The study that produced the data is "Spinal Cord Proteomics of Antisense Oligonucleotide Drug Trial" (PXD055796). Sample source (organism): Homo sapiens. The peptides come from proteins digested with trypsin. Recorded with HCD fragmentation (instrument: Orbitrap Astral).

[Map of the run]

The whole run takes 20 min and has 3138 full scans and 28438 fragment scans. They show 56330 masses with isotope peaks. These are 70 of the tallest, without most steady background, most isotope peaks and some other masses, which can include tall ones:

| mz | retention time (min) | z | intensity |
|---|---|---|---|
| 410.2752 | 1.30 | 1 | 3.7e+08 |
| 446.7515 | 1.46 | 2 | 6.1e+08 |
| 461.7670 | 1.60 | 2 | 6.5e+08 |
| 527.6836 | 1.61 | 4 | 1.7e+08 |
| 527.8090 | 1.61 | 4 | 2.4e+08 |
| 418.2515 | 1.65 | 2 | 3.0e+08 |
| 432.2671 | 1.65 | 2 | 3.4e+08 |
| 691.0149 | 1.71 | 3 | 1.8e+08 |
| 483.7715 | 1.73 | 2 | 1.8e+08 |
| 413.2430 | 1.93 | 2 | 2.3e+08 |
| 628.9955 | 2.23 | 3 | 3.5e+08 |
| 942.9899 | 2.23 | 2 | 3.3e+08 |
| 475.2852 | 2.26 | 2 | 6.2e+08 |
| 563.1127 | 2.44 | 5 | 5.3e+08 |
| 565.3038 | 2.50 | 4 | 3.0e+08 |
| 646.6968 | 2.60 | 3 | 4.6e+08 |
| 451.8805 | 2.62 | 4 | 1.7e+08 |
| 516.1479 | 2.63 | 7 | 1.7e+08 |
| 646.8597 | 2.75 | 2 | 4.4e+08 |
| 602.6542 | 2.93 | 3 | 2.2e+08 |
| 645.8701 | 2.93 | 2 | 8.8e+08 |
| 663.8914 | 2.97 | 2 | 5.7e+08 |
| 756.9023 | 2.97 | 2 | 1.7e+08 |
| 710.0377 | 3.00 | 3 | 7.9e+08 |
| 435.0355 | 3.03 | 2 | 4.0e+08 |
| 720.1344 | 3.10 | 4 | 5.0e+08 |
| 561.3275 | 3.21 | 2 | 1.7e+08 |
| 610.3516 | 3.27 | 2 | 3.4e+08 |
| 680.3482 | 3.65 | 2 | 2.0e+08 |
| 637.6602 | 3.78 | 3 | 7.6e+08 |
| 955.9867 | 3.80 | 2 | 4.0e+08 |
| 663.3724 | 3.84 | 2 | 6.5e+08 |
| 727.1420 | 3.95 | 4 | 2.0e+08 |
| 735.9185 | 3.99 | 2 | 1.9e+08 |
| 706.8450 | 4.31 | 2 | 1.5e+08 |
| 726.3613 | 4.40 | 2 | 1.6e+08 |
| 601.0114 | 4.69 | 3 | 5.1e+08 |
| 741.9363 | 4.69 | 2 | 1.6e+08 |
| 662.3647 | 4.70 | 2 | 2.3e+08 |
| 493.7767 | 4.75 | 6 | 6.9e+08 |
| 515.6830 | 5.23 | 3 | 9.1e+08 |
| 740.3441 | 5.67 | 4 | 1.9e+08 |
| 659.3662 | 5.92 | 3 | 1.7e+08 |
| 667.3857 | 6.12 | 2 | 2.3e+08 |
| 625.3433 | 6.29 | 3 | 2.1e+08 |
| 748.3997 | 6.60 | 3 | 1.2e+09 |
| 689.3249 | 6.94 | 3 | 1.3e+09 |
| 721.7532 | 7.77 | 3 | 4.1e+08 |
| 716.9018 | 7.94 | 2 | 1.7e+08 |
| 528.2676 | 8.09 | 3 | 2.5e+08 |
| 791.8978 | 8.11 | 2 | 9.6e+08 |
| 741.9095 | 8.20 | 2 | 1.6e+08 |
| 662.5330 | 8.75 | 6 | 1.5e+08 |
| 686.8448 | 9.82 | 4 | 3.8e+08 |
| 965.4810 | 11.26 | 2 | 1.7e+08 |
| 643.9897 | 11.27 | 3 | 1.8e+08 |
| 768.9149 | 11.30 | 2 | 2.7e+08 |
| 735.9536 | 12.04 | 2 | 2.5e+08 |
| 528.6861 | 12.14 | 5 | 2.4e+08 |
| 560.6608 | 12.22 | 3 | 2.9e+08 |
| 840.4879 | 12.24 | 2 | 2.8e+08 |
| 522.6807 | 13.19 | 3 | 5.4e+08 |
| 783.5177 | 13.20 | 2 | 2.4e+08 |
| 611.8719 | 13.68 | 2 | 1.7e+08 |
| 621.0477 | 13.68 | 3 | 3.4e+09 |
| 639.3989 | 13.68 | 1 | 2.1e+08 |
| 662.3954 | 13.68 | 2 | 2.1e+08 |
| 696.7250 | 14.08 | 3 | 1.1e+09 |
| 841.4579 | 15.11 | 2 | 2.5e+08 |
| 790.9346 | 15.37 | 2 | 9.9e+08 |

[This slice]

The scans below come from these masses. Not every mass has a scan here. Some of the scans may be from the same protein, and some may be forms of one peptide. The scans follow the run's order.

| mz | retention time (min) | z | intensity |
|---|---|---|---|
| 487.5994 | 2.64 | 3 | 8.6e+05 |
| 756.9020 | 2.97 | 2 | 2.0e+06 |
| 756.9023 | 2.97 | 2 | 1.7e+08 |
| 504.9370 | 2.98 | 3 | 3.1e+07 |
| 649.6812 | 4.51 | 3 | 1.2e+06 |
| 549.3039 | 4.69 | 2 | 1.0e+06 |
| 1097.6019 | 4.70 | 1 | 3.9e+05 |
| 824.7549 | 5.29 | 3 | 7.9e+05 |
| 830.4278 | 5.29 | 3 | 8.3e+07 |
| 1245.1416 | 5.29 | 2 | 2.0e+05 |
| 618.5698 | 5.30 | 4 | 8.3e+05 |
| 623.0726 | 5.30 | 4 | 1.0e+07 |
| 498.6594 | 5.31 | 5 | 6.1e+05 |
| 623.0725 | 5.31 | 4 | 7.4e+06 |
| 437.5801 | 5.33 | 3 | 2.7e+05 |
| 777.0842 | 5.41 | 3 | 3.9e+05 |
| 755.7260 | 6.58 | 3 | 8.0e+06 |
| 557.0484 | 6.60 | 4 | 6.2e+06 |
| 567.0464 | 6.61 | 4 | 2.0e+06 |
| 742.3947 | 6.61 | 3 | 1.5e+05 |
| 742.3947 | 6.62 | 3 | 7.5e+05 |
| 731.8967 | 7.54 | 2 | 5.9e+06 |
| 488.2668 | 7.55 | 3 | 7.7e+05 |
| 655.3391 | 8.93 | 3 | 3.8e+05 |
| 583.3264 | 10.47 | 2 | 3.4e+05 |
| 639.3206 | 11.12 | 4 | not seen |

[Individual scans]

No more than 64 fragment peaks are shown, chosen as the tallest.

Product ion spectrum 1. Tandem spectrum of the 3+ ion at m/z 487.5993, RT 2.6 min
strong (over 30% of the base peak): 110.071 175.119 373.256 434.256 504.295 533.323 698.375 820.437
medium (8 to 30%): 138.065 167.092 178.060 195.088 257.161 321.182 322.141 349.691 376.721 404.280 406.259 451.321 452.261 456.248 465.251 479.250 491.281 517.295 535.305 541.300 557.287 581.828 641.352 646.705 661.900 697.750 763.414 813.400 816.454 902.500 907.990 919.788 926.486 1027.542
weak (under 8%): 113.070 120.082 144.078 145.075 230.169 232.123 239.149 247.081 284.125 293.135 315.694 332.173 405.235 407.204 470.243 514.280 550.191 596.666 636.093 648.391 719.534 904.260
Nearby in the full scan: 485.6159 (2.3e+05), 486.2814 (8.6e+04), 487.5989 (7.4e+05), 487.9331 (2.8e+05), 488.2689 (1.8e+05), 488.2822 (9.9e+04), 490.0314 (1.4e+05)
Call: [+304.2071]-ETLDGHMVVR, confident
Matched peaks: {"immonium H": 110.071, "y4": 504.295, "b5": 820.437, "y3": 373.256, "y6": 698.375, "b1": 434.256, "y1": 175.119, "b2": 535.305, "y5++": 321.182, "y7": 813.400, "y5": 641.352, "y8": 926.486, "y2-NH3": 257.161, "y6++": 349.691, "y9": 1027.542, "int(GH)": 195.088, "b6++": 479.250, "int(GH-CO)": 167.092, "b2-H2O": 517.295, "b4": 763.414, "a1": 406.259, "y7++": 407.204, "b6-H2O++": 470.243, "b3": 648.391}

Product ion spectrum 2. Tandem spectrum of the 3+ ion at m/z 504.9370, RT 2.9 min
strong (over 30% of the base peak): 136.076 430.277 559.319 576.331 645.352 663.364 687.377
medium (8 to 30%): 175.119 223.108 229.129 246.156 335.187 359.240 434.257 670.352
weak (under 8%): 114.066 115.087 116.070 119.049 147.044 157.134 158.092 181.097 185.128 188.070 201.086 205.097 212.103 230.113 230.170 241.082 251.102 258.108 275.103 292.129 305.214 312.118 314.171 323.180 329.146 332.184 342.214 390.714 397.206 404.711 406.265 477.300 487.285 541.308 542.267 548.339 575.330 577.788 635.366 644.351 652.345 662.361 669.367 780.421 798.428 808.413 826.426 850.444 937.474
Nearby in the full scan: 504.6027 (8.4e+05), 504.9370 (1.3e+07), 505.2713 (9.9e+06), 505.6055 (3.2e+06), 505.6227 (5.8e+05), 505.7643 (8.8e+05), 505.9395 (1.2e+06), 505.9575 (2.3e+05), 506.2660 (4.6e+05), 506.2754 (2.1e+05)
Call: [+304.2071]-EAASYQEALAR, confident
Matched peaks: {"immonium Y": 136.076, "b4": 663.364, "y5": 559.319, "b3": 576.331, "b4-H2O": 645.352, "y6": 687.377, "y4": 430.277, "y6-NH3": 670.352, "y1": 175.119, "b1": 434.257, "int(SY-CO)": 223.108, "y2": 246.156, "y3": 359.240, "y2-NH3": 229.129, "y6-H2O++": 335.187, "a4": 635.366, "y7": 850.444, "int(YQ)": 292.129, "b5": 826.426, "y1-NH3": 158.092, "int(QE)": 258.108, "y8": 937.474, "a3": 548.339, "y3-NH3": 342.214, "int(AL)": 185.128, "b5-H2O": 808.413, "a2": 477.300, "y5-H2O": 541.308, "int(QEA)": 329.146, "int(AL-CO)": 157.134, "a5": 798.428, "int(EA)": 201.086, "y6-H2O": 669.367, "int(AAS-H2O)": 212.103, "a1": 406.265, "b2-H2O": 487.285, "int(SY)": 251.102, "int(EAL)": 314.171, "int(AAS)": 230.113, "intact tag": 305.214}

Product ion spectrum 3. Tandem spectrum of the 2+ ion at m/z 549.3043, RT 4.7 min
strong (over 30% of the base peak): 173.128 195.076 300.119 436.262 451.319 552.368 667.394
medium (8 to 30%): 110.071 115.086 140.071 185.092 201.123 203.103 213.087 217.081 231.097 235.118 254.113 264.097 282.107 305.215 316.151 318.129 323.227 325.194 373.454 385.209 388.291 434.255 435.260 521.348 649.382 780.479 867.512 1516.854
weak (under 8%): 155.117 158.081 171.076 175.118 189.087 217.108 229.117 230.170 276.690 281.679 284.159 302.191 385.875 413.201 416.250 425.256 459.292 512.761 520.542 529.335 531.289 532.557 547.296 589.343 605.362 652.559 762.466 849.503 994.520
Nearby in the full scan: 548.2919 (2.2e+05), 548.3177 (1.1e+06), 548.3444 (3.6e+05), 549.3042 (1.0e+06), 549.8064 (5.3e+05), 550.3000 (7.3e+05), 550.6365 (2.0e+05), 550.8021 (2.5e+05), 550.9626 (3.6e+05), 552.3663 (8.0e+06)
Call: ETSLDTK[+304.2071], confident
Matched peaks: {"y2": 552.368, "y3": 667.394, "y1": 451.319, "int(SL-CO)": 173.128, "b3-H2O": 300.119, "y3-H2O": 649.382, "y5": 867.512, "a2": 203.103, "b2-H2O": 213.087, "int(SL)": 201.123, "y4": 780.479, "intact tag": 305.215, "b3": 318.129, "y5++": 434.255, "b2": 231.097, "int(DT)": 217.081, "int(SLD)": 316.151, "y4-H2O": 762.466, "y5-H2O": 849.503, "b4-H2O": 413.201, "int(TS)": 189.087, "int(TS-H2O)": 171.076, "int(LD)": 229.117, "y5-H2O++": 425.256}

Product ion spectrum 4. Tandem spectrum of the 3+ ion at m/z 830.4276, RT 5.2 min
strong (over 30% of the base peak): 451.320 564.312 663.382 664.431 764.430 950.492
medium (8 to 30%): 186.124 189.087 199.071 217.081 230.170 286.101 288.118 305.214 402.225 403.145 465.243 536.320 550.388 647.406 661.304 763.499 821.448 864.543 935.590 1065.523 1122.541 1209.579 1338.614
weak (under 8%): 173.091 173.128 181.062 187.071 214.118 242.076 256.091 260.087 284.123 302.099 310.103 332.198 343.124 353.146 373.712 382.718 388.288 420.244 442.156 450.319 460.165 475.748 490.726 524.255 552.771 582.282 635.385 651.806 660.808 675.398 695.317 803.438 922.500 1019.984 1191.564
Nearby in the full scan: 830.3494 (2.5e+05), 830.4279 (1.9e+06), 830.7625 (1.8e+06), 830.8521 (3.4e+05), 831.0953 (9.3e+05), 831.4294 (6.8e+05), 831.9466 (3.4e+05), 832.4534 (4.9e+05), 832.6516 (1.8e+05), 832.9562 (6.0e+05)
Call: [+304.2071]-C[+57.0215]VVTGEDGSESEATVNVK[+304.2071], confident
Matched peaks: {"b3": 663.382, "y3": 664.431, "y1": 451.320, "b2": 564.312, "b4": 764.430, "b6": 950.492, "y2": 550.388, "int(SE)": 217.081, "b1": 465.243, "b7": 1065.523, "int(SE-H2O)": 199.071, "int(TGED)": 403.145, "y5": 864.543, "b8": 1122.541, "b5": 821.448, "intact tag": 305.214, "y4": 763.499, "int(TGE)": 288.118, "b10": 1338.614, "b9": 1209.579, "int(VN-CO)": 186.124, "a2": 536.320, "y6": 935.590, "int(SE-CO)": 189.087, "y3-NH3": 647.406, "int(GE)": 187.071, "int(VN)": 214.118, "int(AT)": 173.091, "int(DGS-H2O)": 242.076, "a3": 635.385, "b9-H2O": 1191.564, "a6": 922.500, "b5-H2O": 803.438, "int(GED)": 302.099, "int(DGS)": 260.087}

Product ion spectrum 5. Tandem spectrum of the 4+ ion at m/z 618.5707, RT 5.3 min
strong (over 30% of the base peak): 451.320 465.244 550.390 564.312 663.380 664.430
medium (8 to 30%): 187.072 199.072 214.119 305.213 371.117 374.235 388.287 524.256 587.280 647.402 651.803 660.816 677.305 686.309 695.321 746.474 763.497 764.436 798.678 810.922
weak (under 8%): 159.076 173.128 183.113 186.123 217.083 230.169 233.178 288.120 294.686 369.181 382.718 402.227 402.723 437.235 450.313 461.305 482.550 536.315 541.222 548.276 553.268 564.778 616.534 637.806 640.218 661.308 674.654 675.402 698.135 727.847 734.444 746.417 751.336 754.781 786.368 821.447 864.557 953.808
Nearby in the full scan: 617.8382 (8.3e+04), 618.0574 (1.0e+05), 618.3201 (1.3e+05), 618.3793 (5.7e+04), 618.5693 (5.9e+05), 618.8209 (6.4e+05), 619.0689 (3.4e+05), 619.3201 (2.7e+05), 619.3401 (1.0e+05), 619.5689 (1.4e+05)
Call: unidentified

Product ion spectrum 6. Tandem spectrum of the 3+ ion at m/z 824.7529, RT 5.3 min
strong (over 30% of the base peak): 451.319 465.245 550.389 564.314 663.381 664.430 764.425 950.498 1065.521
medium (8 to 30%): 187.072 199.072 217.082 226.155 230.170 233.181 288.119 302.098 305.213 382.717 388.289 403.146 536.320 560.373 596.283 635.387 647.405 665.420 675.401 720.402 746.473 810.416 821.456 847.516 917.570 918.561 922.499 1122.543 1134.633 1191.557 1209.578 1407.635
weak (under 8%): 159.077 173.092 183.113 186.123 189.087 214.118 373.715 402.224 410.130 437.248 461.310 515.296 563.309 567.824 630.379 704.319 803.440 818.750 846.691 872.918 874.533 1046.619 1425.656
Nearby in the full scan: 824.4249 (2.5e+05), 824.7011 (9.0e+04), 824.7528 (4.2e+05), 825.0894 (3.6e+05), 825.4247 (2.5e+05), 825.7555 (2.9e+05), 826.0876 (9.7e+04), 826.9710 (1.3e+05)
Against scan 4, this peptide measures about 17.02 Da lighter. The peaks in common include that scan's b4, b5, b6, b7, b8, b9, y1 and y2. Shifted by that mass: scan 4's y3 to 647.405, y4 to 746.473, y5 to 847.516, y6 to 918.561.
Call: [+304.2071]-C[+57.0215]VVTGEDGSESEATVN[-17.0265]VK[+304.2071], leaning
Matched peaks: {"b3": 663.381, "b4": 764.425, "b2": 564.314, "y1": 451.319, "y2": 550.389, "b1": 465.245, "b6": 950.498, "b7": 1065.521, "intact tag": 305.213, "y3": 647.405, "b8": 1122.543, "b5": 821.456, "y6": 918.561, "a3": 635.387, "y5": 847.516, "int(SE)": 217.082, "a6": 922.499, "int(GED)": 302.098, "int(TGED)": 403.146, "int(TGE)": 288.119, "y8": 1134.633, "int(GE)": 187.072, "a2": 536.320, "int(SE-H2O)": 199.072, "b9": 1209.578, "y4": 746.473, "b9-H2O": 1191.557, "b11-H2O": 1407.635, "int(TG)": 159.077, "b5-H2O": 803.440, "b11": 1425.656, "precursor-H2O+++": 818.750, "int(AT)": 173.092, "y8++": 567.824, "a1": 437.248, "y3-NH3": 630.379, "int(SE-CO)": 189.087, "y7-H2O++": 515.296}

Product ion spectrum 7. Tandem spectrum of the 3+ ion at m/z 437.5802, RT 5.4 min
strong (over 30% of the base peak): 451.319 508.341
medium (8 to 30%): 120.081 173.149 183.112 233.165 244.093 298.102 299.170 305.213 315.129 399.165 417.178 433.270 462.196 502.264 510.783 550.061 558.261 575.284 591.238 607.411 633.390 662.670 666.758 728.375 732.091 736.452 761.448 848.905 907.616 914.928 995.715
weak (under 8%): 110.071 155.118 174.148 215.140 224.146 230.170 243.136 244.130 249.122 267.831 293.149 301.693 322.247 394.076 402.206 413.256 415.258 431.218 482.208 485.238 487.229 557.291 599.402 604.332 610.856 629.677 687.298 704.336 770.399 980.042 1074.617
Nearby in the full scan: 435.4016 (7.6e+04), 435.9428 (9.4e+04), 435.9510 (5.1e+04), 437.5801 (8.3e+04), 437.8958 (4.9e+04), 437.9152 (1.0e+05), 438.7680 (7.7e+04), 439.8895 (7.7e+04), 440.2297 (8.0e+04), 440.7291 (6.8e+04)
Call: ANEFLEVGK[+304.2071], confident
Matched peaks: {"y2": 508.341, "y1": 451.319, "b3": 315.129, "intact tag": 305.213, "b4": 462.196, "b5": 575.284, "immonium F": 120.081, "y4": 736.452, "b5-NH3": 558.261, "b3-NH3": 298.102, "y3": 607.411, "b6": 704.336, "b6-NH3": 687.298}

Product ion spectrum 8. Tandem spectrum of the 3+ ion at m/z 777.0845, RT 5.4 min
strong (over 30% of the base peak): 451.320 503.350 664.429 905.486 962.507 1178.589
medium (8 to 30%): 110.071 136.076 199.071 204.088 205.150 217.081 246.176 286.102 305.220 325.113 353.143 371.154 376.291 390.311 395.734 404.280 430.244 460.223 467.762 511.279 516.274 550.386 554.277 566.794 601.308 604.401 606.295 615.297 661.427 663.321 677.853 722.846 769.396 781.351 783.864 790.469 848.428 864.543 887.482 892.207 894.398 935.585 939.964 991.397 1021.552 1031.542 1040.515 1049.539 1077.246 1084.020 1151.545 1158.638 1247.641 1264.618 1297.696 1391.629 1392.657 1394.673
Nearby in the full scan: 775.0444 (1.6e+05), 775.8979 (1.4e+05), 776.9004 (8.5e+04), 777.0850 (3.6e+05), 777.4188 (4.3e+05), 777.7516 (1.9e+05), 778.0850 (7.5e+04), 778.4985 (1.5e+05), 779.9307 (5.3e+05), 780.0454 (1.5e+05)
Compared with scan 4, this peptide measures about 160.03 Da lighter. Recurring here: that scan's y1, y2, y3, y5 and y6. Moved by the same mass: that scan's b2 to 404.280 (b1 here), b3 to 503.350 (b2 here), b4 to 604.401 (b3 here), b5 to 661.427 (b4 here), b6 to 790.469 (b5 here).
Call: [+304.2071]-VVTGEDGSESEATVNVK[+304.2071], confident
Matched peaks: {"y1": 451.320, "y3": 664.429, "b9": 1178.589, "b6": 905.486, "b2": 503.350, "b7": 962.507, "b8-H2O": 1031.542, "b1": 404.280, "y5": 864.543, "b3": 604.401, "int(SE)": 217.081, "b4": 661.427, "a8": 1021.552, "y2": 550.386, "b5": 790.469, "b11": 1394.673, "y6": 935.585, "a1": 376.291, "int(SE-H2O)": 199.071, "b8": 1049.539, "b6-H2O": 887.482}

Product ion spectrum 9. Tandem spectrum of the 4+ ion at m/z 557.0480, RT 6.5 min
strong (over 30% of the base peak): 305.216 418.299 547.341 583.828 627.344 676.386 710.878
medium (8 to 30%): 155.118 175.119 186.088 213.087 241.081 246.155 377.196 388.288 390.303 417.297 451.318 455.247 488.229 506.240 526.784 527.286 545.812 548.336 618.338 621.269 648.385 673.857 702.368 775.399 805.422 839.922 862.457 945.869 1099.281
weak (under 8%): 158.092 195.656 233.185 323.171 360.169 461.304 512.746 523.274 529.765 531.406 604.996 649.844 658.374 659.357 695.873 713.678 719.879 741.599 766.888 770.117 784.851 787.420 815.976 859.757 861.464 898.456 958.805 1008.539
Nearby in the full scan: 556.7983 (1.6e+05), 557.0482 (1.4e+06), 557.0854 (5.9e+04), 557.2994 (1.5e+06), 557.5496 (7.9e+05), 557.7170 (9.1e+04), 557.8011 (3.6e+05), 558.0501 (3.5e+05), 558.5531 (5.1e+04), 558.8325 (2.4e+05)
Call: [+304.2071]-LEEEGQS[-18.0106]LK[+304.2071]DEMAR, fairly confident
Matched peaks: {"b1": 418.299, "b2": 547.341, "y10++": 710.878, "b3": 676.386, "intact tag": 305.216, "y7++": 583.828, "y8++": 618.338, "a1": 390.303, "y6++": 527.286, "y4": 506.240, "y5": 621.269, "y12++": 839.922, "y11++": 775.399, "y3": 377.196, "y1": 175.119, "b4": 805.422, "y10-NH3++": 702.368, "int(K[+304.2071]D)": 548.336, "y9-NH3++": 673.857, "a3": 648.385, "y2": 246.155, "y4-H2O": 488.229, "int(GQ)": 186.088, "y9+++": 455.247, "b3-H2O": 658.374, "y11-NH3++": 766.888, "y1-NH3": 158.092, "y3-NH3": 360.169, "b4-H2O": 787.420}

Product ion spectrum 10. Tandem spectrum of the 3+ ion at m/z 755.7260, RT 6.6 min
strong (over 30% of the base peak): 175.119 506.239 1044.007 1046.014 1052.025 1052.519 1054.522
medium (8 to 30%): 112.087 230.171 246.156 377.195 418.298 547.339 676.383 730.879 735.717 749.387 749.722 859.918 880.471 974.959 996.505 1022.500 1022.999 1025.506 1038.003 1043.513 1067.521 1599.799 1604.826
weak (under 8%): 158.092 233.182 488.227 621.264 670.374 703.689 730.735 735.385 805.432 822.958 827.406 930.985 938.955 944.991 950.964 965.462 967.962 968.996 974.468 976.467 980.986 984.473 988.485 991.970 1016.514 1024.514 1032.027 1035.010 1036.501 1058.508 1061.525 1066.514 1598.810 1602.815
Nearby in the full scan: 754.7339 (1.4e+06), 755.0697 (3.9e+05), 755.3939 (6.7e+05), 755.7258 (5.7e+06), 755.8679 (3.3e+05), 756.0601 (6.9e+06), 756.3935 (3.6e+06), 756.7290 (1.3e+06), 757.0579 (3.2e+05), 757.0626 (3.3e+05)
Against scan 9, this peptide measures about 39.99 Da heavier. Shared peaks include scan 9's b1, b2, b3, y1, y2, y3, y4 and y5. Shifted by that mass, divided by the ion's charge: scan 9's y12++ to 859.918.
Call: [+304.2071]-LEEEGQSLK[+304.2071]DEMAR + a sodium ion in place of a proton (+21.982 Da) (site open), fairly confident
Matched peaks: {"y4": 506.239, "y1": 175.119, "precursor-H2O+++": 749.722, "y12++": 859.918, "y3": 377.195, "b10++": 880.471, "b2": 547.339, "b1": 418.298, "y2": 246.156, "b3": 676.383, "immonium R-NH3": 112.087, "y1-NH3": 158.092, "y4-H2O": 488.227, "b4": 827.406, "y5": 621.264, "b11++": 944.991, "b9++": 822.958}

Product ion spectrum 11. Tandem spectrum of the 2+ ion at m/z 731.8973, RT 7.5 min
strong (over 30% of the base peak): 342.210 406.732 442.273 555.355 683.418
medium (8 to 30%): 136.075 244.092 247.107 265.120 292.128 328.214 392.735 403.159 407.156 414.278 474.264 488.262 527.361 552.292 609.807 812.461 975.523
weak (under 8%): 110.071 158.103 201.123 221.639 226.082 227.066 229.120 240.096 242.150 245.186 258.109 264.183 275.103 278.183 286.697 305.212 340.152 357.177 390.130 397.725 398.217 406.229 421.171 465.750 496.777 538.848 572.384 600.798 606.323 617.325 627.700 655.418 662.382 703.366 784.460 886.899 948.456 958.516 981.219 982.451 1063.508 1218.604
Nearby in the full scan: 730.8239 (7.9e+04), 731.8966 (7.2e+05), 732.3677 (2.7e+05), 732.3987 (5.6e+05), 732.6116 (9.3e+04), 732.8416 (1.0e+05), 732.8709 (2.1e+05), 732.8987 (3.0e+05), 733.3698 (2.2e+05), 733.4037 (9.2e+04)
Call: [+304.2071]-HLQEYQDLL, confident
Matched peaks: {"b4++": 406.732, "b1": 442.273, "b2": 555.355, "b3": 683.418, "immonium Y": 136.075, "b4": 812.461, "b7++": 609.807, "int(QD)": 244.092, "b6++": 552.292, "b5": 975.523, "int(YQ)": 292.128, "int(QEY-H2O)": 403.159, "a1": 414.278, "int(YQD)": 407.156, "a2": 527.361, "b7-H2O++": 600.798, "b4-NH3++": 398.217, "a4": 784.460, "int(QDL)": 357.177, "a3": 655.418, "int(DL-CO)": 201.123, "int(LQ)": 242.150, "int(QEY)": 421.171, "b4-H2O++": 397.725, "int(QE)": 258.109, "immonium H": 110.071, "int(DL)": 229.120, "y2": 245.186, "intact tag": 305.212, "b7": 1218.604, "int(QE-H2O)": 240.096}

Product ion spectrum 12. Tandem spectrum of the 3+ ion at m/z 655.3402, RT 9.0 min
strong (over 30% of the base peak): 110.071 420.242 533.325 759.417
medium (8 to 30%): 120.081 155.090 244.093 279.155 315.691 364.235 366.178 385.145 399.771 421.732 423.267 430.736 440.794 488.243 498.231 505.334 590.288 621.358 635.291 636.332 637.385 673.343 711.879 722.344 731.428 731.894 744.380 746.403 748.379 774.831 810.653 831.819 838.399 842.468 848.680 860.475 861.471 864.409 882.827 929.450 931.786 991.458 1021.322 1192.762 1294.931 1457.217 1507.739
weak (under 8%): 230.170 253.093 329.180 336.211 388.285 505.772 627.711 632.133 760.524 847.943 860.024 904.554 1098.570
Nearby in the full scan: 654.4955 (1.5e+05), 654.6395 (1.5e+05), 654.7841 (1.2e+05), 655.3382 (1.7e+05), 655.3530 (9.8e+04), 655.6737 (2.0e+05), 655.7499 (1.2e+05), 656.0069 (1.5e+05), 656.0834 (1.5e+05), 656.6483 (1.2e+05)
Call: [+304.2071]-DLPETLNELHLDHN, confident
Matched peaks: {"b2": 533.325, "b1": 420.242, "immonium H": 110.071, "b4": 759.417, "y4": 498.231, "y6": 748.379, "b5": 860.475, "y5": 635.291, "b5-H2O": 842.468, "y6-NH3++": 366.178, "a2": 505.334, "int(NE)": 244.093, "y3": 385.145, "a4": 731.428, "y8": 991.458, "int(LHL)": 364.235, "int(TLN)": 329.180, "y2-NH3": 253.093, "b12++": 847.943}

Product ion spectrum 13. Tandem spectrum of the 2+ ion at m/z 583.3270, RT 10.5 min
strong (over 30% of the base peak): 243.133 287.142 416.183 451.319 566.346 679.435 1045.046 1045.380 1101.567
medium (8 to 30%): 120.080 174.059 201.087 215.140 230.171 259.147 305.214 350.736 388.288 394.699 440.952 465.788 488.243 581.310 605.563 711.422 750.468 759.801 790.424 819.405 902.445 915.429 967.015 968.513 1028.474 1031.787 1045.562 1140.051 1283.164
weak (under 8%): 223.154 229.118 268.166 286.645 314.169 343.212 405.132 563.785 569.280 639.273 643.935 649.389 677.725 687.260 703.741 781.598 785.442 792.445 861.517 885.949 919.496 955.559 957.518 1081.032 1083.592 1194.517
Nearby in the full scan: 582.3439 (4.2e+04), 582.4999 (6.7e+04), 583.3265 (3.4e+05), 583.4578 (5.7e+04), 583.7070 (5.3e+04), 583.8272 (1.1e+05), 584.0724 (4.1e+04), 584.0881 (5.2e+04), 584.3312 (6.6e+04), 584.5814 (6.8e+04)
Call: [+42.0106]-MLEAIDK[+304.2071], confident
Matched peaks: {"b2": 287.142, "y2": 566.346, "y3": 679.435, "y1": 451.319, "b3": 416.183, "y4": 750.468, "intact tag": 305.214, "b1": 174.059, "a2": 259.147, "int(LEA)": 314.169}

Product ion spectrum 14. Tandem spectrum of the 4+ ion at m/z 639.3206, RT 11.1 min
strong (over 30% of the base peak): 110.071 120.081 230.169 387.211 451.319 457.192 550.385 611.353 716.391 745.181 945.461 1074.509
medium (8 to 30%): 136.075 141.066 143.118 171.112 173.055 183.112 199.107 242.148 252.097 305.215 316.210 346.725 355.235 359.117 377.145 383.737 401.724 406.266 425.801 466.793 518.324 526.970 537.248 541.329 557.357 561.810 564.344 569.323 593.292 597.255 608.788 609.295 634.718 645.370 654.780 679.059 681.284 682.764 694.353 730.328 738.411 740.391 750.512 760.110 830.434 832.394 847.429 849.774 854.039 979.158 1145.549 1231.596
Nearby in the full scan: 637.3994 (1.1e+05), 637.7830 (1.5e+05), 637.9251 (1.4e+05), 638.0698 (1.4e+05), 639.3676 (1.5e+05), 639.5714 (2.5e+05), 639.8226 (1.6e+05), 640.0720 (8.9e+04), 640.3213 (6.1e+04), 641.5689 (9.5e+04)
Call: [+304.2071]-TYFGGDEAAGLEADLEC[+57.0215]K[+304.2071], confident
Matched peaks: {"y1": 451.319, "y2": 611.353, "b6": 945.461, "immonium F": 120.081, "b7": 1074.509, "b3": 716.391, "b5": 830.434, "y3": 740.391, "int(FGGD)": 377.145, "int(GGDE)": 359.117, "immonium Y": 136.075, "b2": 569.323, "b1": 406.266, "int(AGL)": 242.148, "a2": 541.329, "intact tag": 305.215, "b8": 1145.549}

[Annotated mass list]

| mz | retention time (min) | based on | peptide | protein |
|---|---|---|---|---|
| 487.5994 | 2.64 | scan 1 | [+304.2071]-ETLDGHMVVR | NCAM1 |
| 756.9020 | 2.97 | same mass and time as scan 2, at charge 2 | [+304.2071]-EAASYQEALAR | GFAP |
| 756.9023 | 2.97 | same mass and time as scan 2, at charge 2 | [+304.2071]-EAASYQEALAR | GFAP |
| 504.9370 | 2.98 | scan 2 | [+304.2071]-EAASYQEALAR | GFAP |
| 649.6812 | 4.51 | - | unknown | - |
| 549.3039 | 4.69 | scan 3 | ETSLDTK[+304.2071] | GFAP |
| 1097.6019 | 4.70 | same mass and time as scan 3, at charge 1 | ETSLDTK[+304.2071] | GFAP |
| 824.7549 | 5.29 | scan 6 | [+304.2071]-C[+57.0215]VVTGEDGSESEATVN[-17.0265]VK[+304.2071] (uncertain) | NCAM1, if the peptide is right |
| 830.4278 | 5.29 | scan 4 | [+304.2071]-C[+57.0215]VVTGEDGSESEATVNVK[+304.2071] | NCAM1 |
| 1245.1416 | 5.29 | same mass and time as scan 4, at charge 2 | [+304.2071]-C[+57.0215]VVTGEDGSESEATVNVK[+304.2071] | NCAM1 |
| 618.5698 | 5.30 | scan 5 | unknown | - |
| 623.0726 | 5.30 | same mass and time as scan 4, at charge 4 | [+304.2071]-C[+57.0215]VVTGEDGSESEATVNVK[+304.2071] | NCAM1 |
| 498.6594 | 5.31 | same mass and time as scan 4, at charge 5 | [+304.2071]-C[+57.0215]VVTGEDGSESEATVNVK[+304.2071] | NCAM1 |
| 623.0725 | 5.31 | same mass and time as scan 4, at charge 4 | [+304.2071]-C[+57.0215]VVTGEDGSESEATVNVK[+304.2071] | NCAM1 |
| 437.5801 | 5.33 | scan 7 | ANEFLEVGK[+304.2071] | EIF3A |
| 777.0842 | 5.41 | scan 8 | [+304.2071]-VVTGEDGSESEATVNVK[+304.2071] | NCAM1 |
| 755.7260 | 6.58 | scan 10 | [+304.2071]-LEEEGQSLK[+304.2071]DEMAR with a sodium ion in place of a proton (+21.982 Da); the site is not settled | GFAP |
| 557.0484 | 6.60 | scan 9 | [+304.2071]-LEEEGQS[-18.0106]LK[+304.2071]DEMAR | GFAP |
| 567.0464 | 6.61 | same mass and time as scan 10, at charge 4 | [+304.2071]-LEEEGQSLK[+304.2071]DEMAR plus a sodium ion in place of a proton (+21.982 Da), site not determined | GFAP |
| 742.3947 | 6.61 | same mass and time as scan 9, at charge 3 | [+304.2071]-LEEEGQS[-18.0106]LK[+304.2071]DEMAR | GFAP |
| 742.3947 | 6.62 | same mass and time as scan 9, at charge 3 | [+304.2071]-LEEEGQS[-18.0106]LK[+304.2071]DEMAR | GFAP |
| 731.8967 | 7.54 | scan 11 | [+304.2071]-HLQEYQDLL | GFAP |
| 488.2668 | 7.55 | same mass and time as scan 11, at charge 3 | [+304.2071]-HLQEYQDLL | GFAP |
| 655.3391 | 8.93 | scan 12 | [+304.2071]-DLPETLNELHLDHN | BGN |
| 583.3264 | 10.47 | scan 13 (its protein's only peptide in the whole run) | [+42.0106]-MLEAIDK[+304.2071] | MPDZ (rests on one peptide) |
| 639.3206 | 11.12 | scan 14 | [+304.2071]-TYFGGDEAAGLEADLEC[+57.0215]K[+304.2071] | AARS1 |

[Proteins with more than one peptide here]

- Scans 1, 4 and 8: 3 peptides of Neural cell adhesion molecule 1 (NCAM1, P13591). These scans cover residues 96-113 and 363-372 of its 858 residues. Scan 6 may belong here too.
- Scans 2, 3, 9, 10 and 11: 4 peptides of Glial fibrillary acidic protein (GFAP, P14136). These scans cover residues 320-353 and 391-397 of its 432 residues.